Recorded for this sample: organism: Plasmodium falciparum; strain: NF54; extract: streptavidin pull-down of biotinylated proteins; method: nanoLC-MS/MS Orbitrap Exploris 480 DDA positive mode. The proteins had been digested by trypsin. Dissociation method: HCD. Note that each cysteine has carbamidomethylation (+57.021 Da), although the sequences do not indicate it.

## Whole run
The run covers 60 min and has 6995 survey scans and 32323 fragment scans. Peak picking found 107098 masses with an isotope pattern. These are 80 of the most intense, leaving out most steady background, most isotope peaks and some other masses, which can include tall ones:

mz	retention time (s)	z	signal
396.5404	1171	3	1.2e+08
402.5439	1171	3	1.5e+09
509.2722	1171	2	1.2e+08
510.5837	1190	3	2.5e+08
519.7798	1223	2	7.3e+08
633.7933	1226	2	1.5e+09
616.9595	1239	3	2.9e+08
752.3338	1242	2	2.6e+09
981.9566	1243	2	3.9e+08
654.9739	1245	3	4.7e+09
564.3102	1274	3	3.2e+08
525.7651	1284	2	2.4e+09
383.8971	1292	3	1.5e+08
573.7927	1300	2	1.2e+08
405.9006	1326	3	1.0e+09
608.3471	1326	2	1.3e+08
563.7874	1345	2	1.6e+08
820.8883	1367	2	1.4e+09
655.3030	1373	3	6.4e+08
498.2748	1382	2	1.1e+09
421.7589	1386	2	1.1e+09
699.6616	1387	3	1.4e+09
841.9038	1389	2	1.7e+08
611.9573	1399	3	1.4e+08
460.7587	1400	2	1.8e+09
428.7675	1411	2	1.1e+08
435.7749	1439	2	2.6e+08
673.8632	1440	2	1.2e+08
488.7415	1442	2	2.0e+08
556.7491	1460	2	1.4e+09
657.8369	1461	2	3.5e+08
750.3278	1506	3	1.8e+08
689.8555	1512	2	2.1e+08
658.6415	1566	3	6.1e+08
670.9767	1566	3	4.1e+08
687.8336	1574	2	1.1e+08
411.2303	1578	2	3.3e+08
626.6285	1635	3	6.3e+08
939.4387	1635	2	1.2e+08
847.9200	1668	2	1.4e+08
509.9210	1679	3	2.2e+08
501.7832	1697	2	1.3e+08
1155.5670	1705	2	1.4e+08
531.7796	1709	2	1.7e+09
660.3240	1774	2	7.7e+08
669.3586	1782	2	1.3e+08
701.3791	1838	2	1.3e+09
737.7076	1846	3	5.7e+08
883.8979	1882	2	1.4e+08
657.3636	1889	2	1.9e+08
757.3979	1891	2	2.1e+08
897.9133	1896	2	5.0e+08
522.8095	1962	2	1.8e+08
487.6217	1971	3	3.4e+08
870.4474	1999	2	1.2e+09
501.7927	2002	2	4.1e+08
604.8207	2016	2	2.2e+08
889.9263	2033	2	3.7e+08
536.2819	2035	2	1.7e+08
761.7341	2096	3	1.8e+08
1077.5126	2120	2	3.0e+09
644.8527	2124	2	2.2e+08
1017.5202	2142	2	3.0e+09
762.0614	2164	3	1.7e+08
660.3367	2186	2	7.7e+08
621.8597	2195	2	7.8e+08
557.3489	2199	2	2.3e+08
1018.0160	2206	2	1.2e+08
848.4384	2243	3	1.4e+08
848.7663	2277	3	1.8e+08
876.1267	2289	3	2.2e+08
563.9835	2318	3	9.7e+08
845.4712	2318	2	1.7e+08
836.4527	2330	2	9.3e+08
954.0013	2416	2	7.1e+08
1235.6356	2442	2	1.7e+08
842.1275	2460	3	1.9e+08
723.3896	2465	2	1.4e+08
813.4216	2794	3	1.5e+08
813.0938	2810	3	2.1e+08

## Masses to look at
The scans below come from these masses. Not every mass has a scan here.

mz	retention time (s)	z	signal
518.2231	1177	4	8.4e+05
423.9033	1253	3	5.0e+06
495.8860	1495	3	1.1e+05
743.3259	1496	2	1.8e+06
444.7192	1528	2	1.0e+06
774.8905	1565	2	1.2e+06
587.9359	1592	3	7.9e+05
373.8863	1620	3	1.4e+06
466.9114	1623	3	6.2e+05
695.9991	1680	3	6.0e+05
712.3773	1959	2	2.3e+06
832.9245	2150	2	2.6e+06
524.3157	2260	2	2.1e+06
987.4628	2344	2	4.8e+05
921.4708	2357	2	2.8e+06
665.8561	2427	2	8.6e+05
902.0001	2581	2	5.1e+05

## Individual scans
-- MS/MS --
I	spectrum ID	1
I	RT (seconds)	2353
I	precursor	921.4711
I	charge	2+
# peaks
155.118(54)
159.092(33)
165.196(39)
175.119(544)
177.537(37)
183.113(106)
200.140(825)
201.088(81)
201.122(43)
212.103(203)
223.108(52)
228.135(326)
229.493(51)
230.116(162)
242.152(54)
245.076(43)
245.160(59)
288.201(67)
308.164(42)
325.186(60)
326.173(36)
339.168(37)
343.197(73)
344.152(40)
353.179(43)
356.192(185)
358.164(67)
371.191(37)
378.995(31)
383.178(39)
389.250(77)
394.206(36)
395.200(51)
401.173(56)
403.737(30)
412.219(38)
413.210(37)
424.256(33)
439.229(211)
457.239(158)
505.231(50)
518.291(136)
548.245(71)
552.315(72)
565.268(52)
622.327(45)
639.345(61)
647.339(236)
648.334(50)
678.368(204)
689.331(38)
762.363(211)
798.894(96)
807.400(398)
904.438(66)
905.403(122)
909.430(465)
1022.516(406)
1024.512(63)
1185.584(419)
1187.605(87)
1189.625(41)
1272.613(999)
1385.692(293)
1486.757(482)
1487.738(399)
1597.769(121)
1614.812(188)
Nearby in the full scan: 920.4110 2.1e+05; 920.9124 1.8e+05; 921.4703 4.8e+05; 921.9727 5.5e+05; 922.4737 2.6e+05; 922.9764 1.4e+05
What each peak is: 175.119 is y1 +R; 288.201 is y2 +I; 389.250 is y3 +T; 518.291 is y4 +E; 647.339 is y5 +E; 762.363 is y6 +D; 909.430 is y7 +F; 1022.516 is y8 +L; 1185.584 is y9 +Y; 1272.613 is y10 +S; 1385.692 is y11 +L; 1486.757 is y12 +T; 1614.812 is y13 +Q; 228.135 is b2 +NI; 356.192 is b3 +Q; 457.239 is b4 +T; 1597.769 is y13-NH3; 798.894 is y13-H2O(2+); 339.168 is b3-NH3; 439.229 is b4-H2O; 552.315 is b5-H2O; 639.345 is b6-H2O; 200.140 is a2; 183.113 is internal-LS-H2O; 201.122 is internal-LS; 212.103 is internal-QT-H2O; 230.116 is internal-QT; 242.152 is internal-IQ; 245.076 is internal-DE; 325.186 is internal-IQT-H2O; 343.197 is internal-IQT; 505.231 is internal-LFDE
Ranking: {"NIQTLSYLFDEETIR": 0.99}

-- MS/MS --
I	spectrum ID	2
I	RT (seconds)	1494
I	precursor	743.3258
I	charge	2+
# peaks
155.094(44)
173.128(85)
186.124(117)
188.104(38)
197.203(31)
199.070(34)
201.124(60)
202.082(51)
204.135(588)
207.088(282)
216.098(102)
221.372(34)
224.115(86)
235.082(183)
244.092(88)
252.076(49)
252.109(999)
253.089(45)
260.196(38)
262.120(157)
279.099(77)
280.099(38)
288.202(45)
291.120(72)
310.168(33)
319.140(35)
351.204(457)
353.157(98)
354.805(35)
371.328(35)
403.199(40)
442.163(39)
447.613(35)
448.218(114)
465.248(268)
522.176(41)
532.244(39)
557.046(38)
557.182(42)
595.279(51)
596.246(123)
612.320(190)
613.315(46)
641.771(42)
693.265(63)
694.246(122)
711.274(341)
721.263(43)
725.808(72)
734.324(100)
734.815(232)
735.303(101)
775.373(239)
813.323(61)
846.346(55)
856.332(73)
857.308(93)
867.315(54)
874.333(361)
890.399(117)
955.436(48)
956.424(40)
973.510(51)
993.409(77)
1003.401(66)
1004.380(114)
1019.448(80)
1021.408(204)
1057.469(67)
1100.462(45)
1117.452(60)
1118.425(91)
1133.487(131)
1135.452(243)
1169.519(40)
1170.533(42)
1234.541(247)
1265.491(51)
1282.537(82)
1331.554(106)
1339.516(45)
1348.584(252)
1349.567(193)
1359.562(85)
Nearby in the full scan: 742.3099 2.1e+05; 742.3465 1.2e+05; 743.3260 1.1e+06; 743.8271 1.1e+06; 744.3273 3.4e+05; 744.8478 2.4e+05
What each peak is: 204.135 is y2 +GK; 351.204 is y3 +F; 465.248 is y4 +N; 612.320 is y5 +F; 775.373 is y6 +Y; 890.399 is y7 +D; 1019.448 is y8 +E; 1133.487 is y9 +N; 1234.541 is y10 +T; 1348.584 is y11 +N; 252.109 is b2 +HN; 353.157 is b3 +T; 596.246 is b5 +NE; 711.274 is b6 +D; 874.333 is b7 +Y; 1021.408 is b8 +F; 1135.452 is b9 +N; 1282.537 is b10 +F; 641.771 is b10(2+); 1339.516 is b11 +G; 186.124 is y2-H2O; 448.218 is y4-NH3; 595.279 is y5-NH3; 1331.554 is y11-NH3; 235.082 is b2-NH3; 693.265 is b6-H2O; 694.246 is b6-NH3; 856.332 is b7-H2O; 857.308 is b7-NH3; 1003.401 is b8-H2O; 1004.380 is b8-NH3; 1117.452 is b9-H2O; 1118.425 is b9-NH3; 1265.491 is b10-NH3; 224.115 is a2; 846.346 is a7; 993.409 is a8; 734.324 is prec-H2O(2+); 734.815 is prec-NH3(2+); 188.104 is internal-NT-CO; 216.098 is internal-NT; 244.092 is internal-NE; 262.120 is internal-FN; 279.099 is internal-DY; 319.140 is internal-NFG
Ranking: {"HNTNEDYFNFGK": 0.99}

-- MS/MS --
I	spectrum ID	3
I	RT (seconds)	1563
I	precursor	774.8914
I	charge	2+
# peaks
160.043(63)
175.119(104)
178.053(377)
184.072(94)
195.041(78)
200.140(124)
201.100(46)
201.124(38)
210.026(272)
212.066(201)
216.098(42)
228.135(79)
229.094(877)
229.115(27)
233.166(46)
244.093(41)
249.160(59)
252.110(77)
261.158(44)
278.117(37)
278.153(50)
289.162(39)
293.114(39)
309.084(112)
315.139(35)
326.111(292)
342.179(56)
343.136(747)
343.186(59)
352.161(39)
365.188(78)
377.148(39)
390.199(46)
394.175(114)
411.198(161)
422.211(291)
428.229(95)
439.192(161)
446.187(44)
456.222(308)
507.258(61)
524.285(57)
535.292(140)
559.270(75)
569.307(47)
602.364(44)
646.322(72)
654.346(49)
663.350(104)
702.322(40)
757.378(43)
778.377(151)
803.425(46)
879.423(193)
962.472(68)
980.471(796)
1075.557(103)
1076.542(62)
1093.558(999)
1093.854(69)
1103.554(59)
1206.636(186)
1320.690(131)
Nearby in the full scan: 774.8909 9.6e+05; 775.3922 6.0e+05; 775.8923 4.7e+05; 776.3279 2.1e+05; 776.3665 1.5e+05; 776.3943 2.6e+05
What each peak is: 278.153 is y2 +MK; 365.188 is y3 +S; 422.211 is y4 +G; 535.292 is y5 +I; 663.350 is y6 +Q; 778.377 is y7 +D; 879.423 is y8 +T; 980.471 is y9 +T; 1093.558 is y10 +I; 1206.636 is y11 +I; 1320.690 is y12 +N; 229.094 is b2 +NN; 343.136 is b3 +N; 456.222 is b4 +I; 569.307 is b5 +I; 646.322 is y6-NH3; 962.472 is y9-H2O; 1075.557 is y10-H2O; 1076.542 is y10-NH3; 212.066 is b2-NH3; 326.111 is b3-NH3; 439.192 is b4-NH3; 201.100 is a2; 315.139 is a3; 428.229 is a4; 200.140 is internal-NI-CO; 216.098 is internal-DQ-CO; 228.135 is internal-NI; 244.093 is internal-DQ; 342.179 is internal-NNI; 446.187 is internal-TTDQ
Ranking: {"NNNIITTDQIGSMK": 0.99}

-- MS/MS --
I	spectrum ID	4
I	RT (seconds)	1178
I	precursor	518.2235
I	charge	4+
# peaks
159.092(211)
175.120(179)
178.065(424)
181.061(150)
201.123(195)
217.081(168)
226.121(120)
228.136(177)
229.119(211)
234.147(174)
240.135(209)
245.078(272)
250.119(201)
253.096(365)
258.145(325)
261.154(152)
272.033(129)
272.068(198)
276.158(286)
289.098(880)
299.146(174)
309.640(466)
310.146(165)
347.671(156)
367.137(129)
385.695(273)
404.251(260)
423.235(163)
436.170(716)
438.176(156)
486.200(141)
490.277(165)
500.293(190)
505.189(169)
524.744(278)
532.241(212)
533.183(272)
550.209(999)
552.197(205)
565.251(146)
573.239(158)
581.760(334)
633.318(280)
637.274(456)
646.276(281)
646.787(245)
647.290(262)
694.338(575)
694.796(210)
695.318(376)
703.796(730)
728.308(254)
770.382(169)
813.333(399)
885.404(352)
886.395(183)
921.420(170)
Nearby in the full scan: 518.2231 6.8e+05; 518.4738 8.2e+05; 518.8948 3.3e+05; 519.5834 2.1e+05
What each peak is: 276.158 is y2 +EK; 404.251 is y3 +K; 633.318 is y5 +ND; 770.382 is y6 +H; 385.695 is y6(2+); 885.404 is y7 +D; 524.744 is y8(2+) +Y; 581.760 is y9(2+) +N; 646.276 is y10(2+) +E; 703.796 is y11(2+) +D; 289.098 is b2 +CQ; 436.170 is b3 +F; 550.209 is b4 +N; 258.145 is y2-H2O; 573.239 is y9-NH3(2+); 637.274 is y10-H2O(2+); 694.796 is y11-H2O(2+); 272.068 is b2-NH3; 533.183 is b4-NH3; 201.123 is internal-ID-CO; 217.081 is internal-DE-CO; 228.136 is internal-NI; 229.119 is internal-ID; 245.078 is internal-DE; 253.096 is internal-DH; 367.137 is internal-DHN
Ranking: {"CQFNIDENYDHNDKEK as its M+1 isotope": 0.99}

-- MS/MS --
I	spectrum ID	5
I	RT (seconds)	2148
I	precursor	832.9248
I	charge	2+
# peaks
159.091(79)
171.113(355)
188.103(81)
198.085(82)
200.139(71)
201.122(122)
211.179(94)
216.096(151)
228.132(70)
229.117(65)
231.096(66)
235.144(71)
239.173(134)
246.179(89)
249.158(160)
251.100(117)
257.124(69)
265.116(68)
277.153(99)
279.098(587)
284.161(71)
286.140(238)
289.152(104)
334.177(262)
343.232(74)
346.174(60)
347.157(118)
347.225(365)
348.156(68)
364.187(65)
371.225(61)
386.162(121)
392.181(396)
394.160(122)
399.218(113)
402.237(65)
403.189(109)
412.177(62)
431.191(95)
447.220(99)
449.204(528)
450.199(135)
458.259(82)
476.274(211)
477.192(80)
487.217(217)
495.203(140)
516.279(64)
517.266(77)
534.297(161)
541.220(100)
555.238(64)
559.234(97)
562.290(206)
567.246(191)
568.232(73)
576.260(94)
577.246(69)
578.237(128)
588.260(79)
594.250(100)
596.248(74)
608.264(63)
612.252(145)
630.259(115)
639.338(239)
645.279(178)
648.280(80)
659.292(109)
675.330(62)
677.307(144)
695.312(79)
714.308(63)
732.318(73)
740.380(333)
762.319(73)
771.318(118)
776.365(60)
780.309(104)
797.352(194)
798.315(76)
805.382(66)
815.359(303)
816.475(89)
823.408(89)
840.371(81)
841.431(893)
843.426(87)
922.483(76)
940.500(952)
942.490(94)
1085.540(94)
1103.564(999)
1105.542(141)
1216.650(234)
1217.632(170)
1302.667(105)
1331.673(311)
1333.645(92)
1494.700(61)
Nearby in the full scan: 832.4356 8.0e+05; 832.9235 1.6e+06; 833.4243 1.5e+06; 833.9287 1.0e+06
What each peak is: 246.179 is y2 +VK; 347.225 is y3 +T; 476.274 is y4 +E; 639.338 is y5 +Y; 740.380 is y6 +T; 841.431 is y7 +T; 940.500 is y8 +V; 1103.564 is y9 +Y; 1216.650 is y10 +L; 1331.673 is y11 +D; 171.113 is b2 +GL; 334.177 is b3 +Y; 449.204 is b4 +D; 562.290 is b5 +L; 458.259 is y4-H2O; 922.483 is y8-H2O; 431.191 is b4-H2O; 534.297 is a5; 201.122 is internal-VT; 229.117 is internal-DL; 231.096 is internal-ET; 249.158 is internal-LY-CO; 277.153 is internal-LY; 279.098 is internal-YD; 364.187 is internal-YVT; 392.181 is internal-LYD; 394.160 is internal-TYE
Ranking: {"GLYDLYVTTYETVK": 0.99}

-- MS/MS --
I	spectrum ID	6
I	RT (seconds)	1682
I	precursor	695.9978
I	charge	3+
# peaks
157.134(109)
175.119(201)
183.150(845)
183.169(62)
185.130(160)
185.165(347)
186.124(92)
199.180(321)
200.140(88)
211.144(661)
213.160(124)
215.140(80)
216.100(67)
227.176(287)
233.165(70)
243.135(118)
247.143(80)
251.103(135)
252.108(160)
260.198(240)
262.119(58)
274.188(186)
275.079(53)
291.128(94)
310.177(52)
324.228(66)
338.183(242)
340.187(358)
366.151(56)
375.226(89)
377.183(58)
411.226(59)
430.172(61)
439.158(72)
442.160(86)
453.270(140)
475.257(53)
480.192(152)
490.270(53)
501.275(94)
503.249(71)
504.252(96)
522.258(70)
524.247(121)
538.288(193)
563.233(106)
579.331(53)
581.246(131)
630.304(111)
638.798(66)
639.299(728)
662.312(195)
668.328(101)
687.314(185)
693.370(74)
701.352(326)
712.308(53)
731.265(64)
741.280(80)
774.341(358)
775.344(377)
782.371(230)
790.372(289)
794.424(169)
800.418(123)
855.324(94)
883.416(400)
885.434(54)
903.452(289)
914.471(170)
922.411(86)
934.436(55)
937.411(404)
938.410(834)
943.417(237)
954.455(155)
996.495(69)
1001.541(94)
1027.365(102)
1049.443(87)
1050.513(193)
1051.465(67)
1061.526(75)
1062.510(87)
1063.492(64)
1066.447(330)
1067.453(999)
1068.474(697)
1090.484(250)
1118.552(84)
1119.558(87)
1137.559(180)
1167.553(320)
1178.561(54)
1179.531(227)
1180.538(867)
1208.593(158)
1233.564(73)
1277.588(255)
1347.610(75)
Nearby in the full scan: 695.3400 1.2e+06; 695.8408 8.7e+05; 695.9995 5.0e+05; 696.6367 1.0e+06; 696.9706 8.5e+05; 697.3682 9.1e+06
What each peak is: 310.177 is y2 +YK; 411.226 is y3 +T; 668.328 is y5 +EQ; 782.371 is y6 +N; 883.416 is y7 +T; 996.495 is y8 +L; 687.314 is y11(2+) +DDF; 937.411 is y15(2+); 213.160 is b2 +VI; 943.417 is b8; 1090.484 is b9 +F; 774.341 is b13(2+); 522.258 is y4-NH3; 185.165 is a2
Ranking: {"VIEYHADDFLTNEQTYK": 0.99}

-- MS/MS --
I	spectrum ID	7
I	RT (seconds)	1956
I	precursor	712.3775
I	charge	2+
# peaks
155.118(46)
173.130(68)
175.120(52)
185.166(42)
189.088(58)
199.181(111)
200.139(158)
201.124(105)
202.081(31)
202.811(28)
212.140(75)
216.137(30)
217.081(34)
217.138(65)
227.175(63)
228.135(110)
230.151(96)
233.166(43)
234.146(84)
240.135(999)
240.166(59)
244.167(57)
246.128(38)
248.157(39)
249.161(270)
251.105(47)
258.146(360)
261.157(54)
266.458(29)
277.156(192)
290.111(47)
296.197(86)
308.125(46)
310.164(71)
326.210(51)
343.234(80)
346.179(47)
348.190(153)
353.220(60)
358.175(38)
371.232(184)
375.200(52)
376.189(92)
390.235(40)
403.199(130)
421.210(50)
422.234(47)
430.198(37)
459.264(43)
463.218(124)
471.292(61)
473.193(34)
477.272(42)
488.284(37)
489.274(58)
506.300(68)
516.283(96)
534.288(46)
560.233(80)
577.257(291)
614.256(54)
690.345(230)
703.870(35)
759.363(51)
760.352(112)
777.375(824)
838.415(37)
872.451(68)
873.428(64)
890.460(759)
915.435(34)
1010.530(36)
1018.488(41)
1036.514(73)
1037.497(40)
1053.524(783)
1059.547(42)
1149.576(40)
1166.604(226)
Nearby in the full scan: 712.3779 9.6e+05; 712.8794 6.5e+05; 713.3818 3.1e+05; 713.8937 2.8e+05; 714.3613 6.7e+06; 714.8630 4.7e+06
What each peak is: 234.146 is y2 +SK; 348.190 is y3 +N; 463.218 is y4 +D; 577.257 is y5 +N; 690.345 is y6 +L; 777.375 is y7 +S; 890.460 is y8 +L; 1053.524 is y9 +Y; 1166.604 is y10 +L; 258.146 is b3 +GSI; 371.232 is b4 +L; 534.288 is b5 +Y; 216.137 is y2-H2O; 560.233 is y5-NH3; 759.363 is y7-H2O; 760.352 is y7-NH3; 872.451 is y8-H2O; 873.428 is y8-NH3; 1036.514 is y9-NH3; 1149.576 is y10-NH3; 240.135 is b3-H2O; 353.220 is b4-H2O; 516.283 is b5-H2O; 1059.547 is b10-NH3; 230.151 is a3; 343.234 is a4; 506.300 is a5; 703.870 is prec-NH3(2+); 173.130 is internal-SI-CO; 199.181 is internal-IL-CO; 200.139 is internal-LN-CO; 201.124 is internal-SI; 202.081 is internal-NS; 227.175 is internal-IL; 228.135 is internal-LN; 249.161 is internal-LY-CO; 277.156 is internal-LY; 430.198 is internal-SLND; 477.272 is internal-SILY
Ranking: {"GSILYLSLNDNSK": 0.99}

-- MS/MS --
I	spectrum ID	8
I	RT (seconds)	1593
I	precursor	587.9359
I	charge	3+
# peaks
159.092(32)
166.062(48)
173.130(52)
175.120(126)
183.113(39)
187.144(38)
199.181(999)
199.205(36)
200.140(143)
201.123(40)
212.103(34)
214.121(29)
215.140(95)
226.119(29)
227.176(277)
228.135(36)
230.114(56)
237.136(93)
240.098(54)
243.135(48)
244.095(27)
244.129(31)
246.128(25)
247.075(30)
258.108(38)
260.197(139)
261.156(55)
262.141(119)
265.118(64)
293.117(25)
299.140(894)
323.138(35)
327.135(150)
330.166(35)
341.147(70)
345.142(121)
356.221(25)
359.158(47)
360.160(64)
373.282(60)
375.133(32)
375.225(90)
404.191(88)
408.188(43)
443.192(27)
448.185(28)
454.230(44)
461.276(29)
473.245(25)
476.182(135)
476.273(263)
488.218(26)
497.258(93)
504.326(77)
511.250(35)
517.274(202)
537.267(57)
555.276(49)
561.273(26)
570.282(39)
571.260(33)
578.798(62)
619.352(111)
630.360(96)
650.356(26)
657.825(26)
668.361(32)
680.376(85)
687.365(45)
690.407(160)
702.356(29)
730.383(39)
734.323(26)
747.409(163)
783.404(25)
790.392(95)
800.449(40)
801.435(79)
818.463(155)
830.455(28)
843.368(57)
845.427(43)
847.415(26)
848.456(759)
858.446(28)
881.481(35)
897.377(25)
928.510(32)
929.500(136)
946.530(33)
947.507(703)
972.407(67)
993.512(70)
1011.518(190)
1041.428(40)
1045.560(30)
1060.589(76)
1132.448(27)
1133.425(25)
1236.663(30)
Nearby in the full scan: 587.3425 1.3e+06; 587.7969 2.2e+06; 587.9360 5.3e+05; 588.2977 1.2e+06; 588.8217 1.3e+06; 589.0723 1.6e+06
What each peak is: 175.120 is y1 +R; 404.191 is y3 +ND; 517.274 is y4 +L; 630.360 is y5 +L; 790.392 is y6 +C; 214.121 is b2 +VN; 843.368 is b7; 972.407 is b8 +E; 1132.448 is b9 +C
Ranking: {"VNVHDDYECLLNDR": 0.90}
Probably co-isolated: LIEQTITLDK/2 at m/z 587.34, with 227.176 is b2; 262.141 is y2; 356.221 is b3; 375.225 is y3; 476.273 is y4; 690.407 is y6; 818.463 is y7; 947.507 is y8; 1060.589 is y9

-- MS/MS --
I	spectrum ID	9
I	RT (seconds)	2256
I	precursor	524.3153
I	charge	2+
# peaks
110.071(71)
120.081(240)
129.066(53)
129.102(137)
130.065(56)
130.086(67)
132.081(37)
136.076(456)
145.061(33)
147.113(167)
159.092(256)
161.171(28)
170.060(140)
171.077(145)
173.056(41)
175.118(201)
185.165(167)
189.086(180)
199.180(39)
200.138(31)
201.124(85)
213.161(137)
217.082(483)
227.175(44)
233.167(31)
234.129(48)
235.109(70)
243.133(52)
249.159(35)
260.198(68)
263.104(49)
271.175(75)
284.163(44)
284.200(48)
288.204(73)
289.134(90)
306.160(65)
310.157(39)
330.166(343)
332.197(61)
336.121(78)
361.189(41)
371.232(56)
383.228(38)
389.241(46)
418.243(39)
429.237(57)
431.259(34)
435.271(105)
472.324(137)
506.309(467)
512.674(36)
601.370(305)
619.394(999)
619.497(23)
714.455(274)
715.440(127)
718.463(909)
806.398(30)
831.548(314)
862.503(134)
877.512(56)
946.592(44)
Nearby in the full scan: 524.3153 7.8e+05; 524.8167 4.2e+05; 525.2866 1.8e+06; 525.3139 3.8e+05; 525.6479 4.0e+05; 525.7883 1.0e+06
What each peak is: 175.118 is y1 +R; 288.204 is y2 +I; 435.271 is y3 +F; 506.309 is y4 +A; 619.394 is y5 +I; 718.463 is y6 +V; 831.548 is y7 +I; 217.082 is b2 +TD; 330.166 is b3 +I; 429.237 is b4 +V; 271.175 is y2-NH3; 418.243 is y3-NH3; 189.086 is a2; 185.165 is internal-IV-CO; 213.161 is internal-IV; 284.200 is internal-VIA; 332.197 is internal-IAF; 120.081 is F immonium
Ranking: {"TDIVIAFIR": 0.99}

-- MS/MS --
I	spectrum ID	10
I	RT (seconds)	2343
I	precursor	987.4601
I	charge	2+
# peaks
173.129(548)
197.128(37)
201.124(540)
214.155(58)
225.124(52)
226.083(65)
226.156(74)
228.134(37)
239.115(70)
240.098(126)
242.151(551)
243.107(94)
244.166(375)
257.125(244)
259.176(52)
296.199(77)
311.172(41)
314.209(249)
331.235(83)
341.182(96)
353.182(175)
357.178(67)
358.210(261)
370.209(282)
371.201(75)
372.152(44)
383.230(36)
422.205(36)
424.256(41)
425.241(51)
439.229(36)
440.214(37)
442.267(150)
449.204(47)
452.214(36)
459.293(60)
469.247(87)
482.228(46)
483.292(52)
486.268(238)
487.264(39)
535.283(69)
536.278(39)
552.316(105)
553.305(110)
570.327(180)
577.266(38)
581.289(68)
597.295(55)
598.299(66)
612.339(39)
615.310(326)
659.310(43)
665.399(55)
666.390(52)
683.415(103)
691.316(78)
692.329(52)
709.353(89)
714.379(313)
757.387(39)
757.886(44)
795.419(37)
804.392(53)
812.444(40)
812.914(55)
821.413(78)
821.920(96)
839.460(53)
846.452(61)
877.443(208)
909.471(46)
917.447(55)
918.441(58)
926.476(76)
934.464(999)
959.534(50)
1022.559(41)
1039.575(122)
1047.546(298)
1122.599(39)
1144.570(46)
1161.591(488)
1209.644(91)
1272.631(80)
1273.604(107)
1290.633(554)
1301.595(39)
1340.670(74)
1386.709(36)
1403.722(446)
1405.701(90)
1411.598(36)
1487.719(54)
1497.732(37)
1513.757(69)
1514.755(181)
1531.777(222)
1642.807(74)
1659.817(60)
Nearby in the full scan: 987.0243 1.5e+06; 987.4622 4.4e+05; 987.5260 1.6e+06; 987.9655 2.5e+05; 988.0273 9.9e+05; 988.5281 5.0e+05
What each peak is: 846.452 is y7; 959.534 is y8 +I; 1122.599 is y9 +Y; 1340.670 is y11 +MS; 243.107 is b2 +NQ; 226.083 is b2-NH3
Ranking: {"NQDEFMSYINMNNIIK": 0.90}
Probably co-isolated: SILQQLENLGYVEQNPK/2 at m/z 987.02, with 201.124 is b2; 244.166 is y2; 314.209 is b3; 358.210 is y3; 442.267 is b4; 486.268 is y4; 570.327 is b5; 615.310 is y5; 714.379 is y6; 877.443 is y7; 934.464 is y8; 1039.575 is b9; 1047.546 is y9; 1161.591 is y10; 1290.633 is y11; 1403.722 is y12; 1531.777 is y13

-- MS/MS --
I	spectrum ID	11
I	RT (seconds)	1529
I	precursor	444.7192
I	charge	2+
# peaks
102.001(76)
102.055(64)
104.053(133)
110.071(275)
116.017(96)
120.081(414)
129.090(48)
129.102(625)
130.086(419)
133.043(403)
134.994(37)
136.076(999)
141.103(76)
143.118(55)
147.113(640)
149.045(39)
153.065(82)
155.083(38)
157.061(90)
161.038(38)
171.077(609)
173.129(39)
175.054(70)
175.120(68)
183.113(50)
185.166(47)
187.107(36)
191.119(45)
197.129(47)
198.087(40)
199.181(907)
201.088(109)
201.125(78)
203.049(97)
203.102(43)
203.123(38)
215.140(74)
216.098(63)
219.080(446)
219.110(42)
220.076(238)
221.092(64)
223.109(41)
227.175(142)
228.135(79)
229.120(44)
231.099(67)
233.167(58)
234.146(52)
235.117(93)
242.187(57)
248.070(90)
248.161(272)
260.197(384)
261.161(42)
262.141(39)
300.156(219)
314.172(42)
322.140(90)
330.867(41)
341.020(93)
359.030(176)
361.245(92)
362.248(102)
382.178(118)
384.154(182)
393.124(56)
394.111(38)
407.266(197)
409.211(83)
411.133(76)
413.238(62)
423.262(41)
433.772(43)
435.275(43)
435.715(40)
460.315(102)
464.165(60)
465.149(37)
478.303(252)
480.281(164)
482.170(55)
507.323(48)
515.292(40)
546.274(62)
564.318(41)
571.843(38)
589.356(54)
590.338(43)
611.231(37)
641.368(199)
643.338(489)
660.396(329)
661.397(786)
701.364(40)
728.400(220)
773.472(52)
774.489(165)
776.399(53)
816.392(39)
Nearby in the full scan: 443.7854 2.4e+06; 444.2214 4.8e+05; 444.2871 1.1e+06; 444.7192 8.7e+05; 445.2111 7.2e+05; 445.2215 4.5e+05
What each peak is: 147.113 is y1 +K; 260.197 is y2 +L; 407.266 is y3 +F; 478.303 is y4 +A; 641.368 is y5 +Y; 728.400 is y6 +S; 248.070 is b2 +CS; 411.133 is b3 +Y; 482.170 is b4 +A; 129.102 is y1-H2O; 130.086 is y1-NH3; 242.187 is y2-H2O; 393.124 is b3-H2O; 464.165 is b4-H2O; 611.231 is b5-H2O; 133.043 is a1; 220.076 is a2; 435.715 is prec-H2O(2+); 322.140 is internal-SYA; 382.178 is internal-YAF; 120.081 is F immonium; 136.076 is Y immonium
Ranking: {"CSYAFLK": 0.99}

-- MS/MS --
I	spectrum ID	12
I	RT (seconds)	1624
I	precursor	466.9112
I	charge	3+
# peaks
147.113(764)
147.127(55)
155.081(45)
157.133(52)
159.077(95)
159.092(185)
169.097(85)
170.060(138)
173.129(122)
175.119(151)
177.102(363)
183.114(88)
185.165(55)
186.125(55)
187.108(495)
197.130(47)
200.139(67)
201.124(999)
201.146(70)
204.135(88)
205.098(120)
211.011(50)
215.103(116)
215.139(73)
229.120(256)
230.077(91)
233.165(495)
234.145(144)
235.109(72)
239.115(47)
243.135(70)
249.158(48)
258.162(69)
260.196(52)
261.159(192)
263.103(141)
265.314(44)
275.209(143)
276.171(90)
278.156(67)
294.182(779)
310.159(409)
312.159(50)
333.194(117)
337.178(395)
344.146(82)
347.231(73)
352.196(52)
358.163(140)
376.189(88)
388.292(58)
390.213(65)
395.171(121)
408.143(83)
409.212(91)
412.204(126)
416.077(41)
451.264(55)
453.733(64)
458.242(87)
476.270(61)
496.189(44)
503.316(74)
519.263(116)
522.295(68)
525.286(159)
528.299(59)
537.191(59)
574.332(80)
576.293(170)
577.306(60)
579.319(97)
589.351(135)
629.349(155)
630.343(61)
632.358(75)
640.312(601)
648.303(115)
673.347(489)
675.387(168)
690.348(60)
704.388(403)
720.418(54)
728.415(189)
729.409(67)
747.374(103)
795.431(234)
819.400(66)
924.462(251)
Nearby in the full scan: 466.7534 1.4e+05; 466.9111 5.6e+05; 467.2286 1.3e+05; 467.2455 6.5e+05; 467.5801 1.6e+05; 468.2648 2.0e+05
What each peak is: 147.113 is y1 +K; 275.209 is y2 +K; 388.292 is y3 +I; 503.316 is y4 +D; 632.358 is y5 +E; 795.431 is y6 +Y; 924.462 is y7 +E; 261.159 is b2 +LF; 376.189 is b3 +D; 453.733 is y7-H2O(2+); 233.165 is a2
Ranking: {"LFDVEYEDIKK": 0.99}

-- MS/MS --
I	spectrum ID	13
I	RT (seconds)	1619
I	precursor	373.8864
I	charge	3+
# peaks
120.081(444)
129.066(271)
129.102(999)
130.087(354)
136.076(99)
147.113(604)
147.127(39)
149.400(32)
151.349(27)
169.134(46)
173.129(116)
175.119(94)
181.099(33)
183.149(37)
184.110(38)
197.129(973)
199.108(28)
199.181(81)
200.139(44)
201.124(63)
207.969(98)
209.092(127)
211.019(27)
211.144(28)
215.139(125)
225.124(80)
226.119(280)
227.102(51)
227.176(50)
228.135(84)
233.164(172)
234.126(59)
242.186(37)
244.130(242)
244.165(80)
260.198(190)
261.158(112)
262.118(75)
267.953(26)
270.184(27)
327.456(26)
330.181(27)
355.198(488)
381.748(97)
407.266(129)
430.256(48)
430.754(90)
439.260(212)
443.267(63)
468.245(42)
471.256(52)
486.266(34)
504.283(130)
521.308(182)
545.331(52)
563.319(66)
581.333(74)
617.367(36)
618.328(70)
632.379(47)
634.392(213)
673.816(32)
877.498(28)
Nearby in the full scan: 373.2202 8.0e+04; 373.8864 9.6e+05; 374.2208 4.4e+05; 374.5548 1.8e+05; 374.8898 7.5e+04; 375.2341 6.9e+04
What each peak is: 147.113 is y1 +K; 260.198 is y2 +I; 407.266 is y3 +F; 521.308 is y4 +N; 261.158 is y4(2+); 634.392 is y5 +L; 381.748 is y6(2+) +K; 439.260 is y7(2+) +D; 129.102 is y1-H2O; 130.087 is y1-NH3; 242.186 is y2-H2O; 504.283 is y4-NH3; 617.367 is y5-NH3; 430.256 is y7-H2O(2+); 225.124 is b2-H2O; 468.245 is b4-H2O; 581.333 is b5-H2O; 215.139 is a2; 471.256 is internal-DKLN; 120.081 is F immonium
Ranking: {"EIDKLNFIK": 0.99}

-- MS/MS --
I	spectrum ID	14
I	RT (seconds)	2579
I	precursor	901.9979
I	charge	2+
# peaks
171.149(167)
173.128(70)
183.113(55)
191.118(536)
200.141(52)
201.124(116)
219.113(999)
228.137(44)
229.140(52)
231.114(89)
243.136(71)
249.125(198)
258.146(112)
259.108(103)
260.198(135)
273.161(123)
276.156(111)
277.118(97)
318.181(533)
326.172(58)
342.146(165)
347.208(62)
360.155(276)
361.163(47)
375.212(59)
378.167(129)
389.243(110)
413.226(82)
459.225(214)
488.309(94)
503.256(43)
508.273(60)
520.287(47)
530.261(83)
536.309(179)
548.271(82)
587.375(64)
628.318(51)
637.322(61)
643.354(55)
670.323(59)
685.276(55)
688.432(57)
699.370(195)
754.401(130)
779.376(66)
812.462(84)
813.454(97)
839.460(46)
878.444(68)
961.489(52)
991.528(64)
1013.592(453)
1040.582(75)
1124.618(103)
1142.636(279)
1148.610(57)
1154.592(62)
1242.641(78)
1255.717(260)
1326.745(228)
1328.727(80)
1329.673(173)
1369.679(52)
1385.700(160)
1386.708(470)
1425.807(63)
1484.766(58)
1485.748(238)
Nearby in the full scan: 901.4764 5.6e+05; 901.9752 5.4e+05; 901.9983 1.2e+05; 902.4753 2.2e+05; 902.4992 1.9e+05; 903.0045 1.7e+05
What each peak is: 260.198 is y2 +LK; 488.309 is y4 +LD; 587.375 is y5 +V; 688.432 is y6 +T; 1013.592 is y9 +PDI; 1142.636 is y10 +E; 1255.717 is y11 +I; 1326.745 is y12 +A; 1425.807 is y13 +V; 277.118 is b2 +EF; 378.167 is b3 +T; 548.271 is b5 +VA; 1124.618 is y10-H2O; 259.108 is b2-H2O; 360.155 is b3-H2O; 459.225 is b4-H2O; 530.261 is b5-H2O; 643.354 is b6-H2O; 249.125 is a2; 326.172 is internal-PDI
Ranking: {"EFTVAIEPDITVLDLK": 0.99}
Probably co-isolated: AFVVGSSDNLLYFIEK/2 at m/z 901.48, with 219.113 is b2; 276.156 is y2; 318.181 is b3; 389.243 is y3; 536.309 is y4; 699.370 is y5; 812.462 is y6; 1385.700 is y12; 1484.766 is y13

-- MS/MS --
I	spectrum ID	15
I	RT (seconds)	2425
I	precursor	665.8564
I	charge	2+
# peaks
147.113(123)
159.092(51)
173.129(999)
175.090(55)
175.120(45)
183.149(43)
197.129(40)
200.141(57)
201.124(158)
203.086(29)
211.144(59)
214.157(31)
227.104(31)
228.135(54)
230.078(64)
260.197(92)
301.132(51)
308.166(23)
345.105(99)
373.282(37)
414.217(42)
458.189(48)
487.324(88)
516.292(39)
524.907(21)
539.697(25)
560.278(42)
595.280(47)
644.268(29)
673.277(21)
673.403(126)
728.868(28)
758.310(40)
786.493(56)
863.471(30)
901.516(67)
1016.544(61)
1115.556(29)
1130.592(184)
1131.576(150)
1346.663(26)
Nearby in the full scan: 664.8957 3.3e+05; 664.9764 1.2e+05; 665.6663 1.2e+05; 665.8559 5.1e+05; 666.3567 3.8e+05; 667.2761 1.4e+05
What each peak is: 147.113 is y1 +K; 260.197 is y2 +L; 373.282 is y3 +I; 487.324 is y4 +N; 673.403 is y5 +W; 786.493 is y6 +I; 901.516 is y7 +D; 1016.544 is y8 +D; 1130.592 is y9 +N; 201.124 is b2 +SI; 173.129 is a2; 200.141 is internal-IN-CO; 228.135 is internal-IN; 230.078 is internal-ND; 301.132 is internal-WN; 345.105 is internal-NDD; 414.217 is internal-IWN; 458.189 is internal-INDD; 159.092 is W immonium
Ranking: {"SINDDIWNILK": 0.99}

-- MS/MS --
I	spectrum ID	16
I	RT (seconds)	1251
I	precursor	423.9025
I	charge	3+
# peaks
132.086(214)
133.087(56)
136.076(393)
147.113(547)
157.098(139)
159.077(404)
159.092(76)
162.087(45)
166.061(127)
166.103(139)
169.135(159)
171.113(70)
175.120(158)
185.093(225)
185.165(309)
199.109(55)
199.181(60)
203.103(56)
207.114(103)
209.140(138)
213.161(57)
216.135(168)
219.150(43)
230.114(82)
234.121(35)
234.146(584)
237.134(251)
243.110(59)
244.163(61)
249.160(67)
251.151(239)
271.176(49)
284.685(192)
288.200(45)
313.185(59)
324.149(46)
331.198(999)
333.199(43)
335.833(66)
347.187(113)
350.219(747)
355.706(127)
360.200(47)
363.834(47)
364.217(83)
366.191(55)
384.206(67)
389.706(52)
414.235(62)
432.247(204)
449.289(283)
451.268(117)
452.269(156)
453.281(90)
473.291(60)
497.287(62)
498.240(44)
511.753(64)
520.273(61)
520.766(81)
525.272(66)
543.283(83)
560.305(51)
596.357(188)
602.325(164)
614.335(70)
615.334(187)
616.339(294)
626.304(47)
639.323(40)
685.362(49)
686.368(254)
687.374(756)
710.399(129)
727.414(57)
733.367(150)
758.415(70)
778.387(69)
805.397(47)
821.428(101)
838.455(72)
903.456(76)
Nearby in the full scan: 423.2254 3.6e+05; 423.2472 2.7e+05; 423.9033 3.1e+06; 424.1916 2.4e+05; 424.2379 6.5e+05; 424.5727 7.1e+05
What each peak is: 147.113 is y1 +K; 234.146 is y2 +S; 331.198 is y3 +P; 166.103 is y3(2+); 432.247 is y4 +T; 560.305 is y5 +Q; 213.161 is b2 +VI; 350.219 is b3 +H; 449.289 is b4 +V; 596.357 is b5 +F; 710.399 is b6 +N; 355.706 is b6(2+); 838.455 is b7 +Q; 216.135 is y2-H2O; 313.185 is y3-H2O; 157.098 is y3-H2O(2+); 414.235 is y4-H2O; 543.283 is y5-NH3; 903.456 is y8-NH3; 520.273 is y9-H2O(2+); 520.766 is y9-NH3(2+); 347.187 is b6-NH3(2+); 185.165 is a2; 171.113 is internal-TP-CO; 185.093 is internal-PS; 199.109 is internal-TP; 209.140 is internal-HV-CO; 230.114 is internal-QT; 237.134 is internal-HV; 243.110 is internal-NQ; 251.151 is internal-IH; 384.206 is internal-HVF; 497.287 is internal-IHVF
Ranking: {"VIHVFNQTPSK": 0.99}

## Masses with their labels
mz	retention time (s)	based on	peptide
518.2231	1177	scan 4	CQFNIDENYDHNDKEK as its M+1 isotope
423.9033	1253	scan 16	VIHVFNQTPSK
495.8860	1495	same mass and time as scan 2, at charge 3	HNTNEDYFNFGK
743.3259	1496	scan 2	HNTNEDYFNFGK
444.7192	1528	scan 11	CSYAFLK
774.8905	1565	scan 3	NNNIITTDQIGSMK
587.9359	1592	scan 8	VNVHDDYECLLNDR
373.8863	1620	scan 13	EIDKLNFIK
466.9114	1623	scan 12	LFDVEYEDIKK
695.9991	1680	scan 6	VIEYHADDFLTNEQTYK
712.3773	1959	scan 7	GSILYLSLNDNSK
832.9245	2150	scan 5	GLYDLYVTTYETVK
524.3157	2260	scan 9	TDIVIAFIR
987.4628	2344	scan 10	NQDEFMSYINMNNIIK
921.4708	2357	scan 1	NIQTLSYLFDEETIR
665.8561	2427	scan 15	SINDDIWNILK
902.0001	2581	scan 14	EFTVAIEPDITVLDLK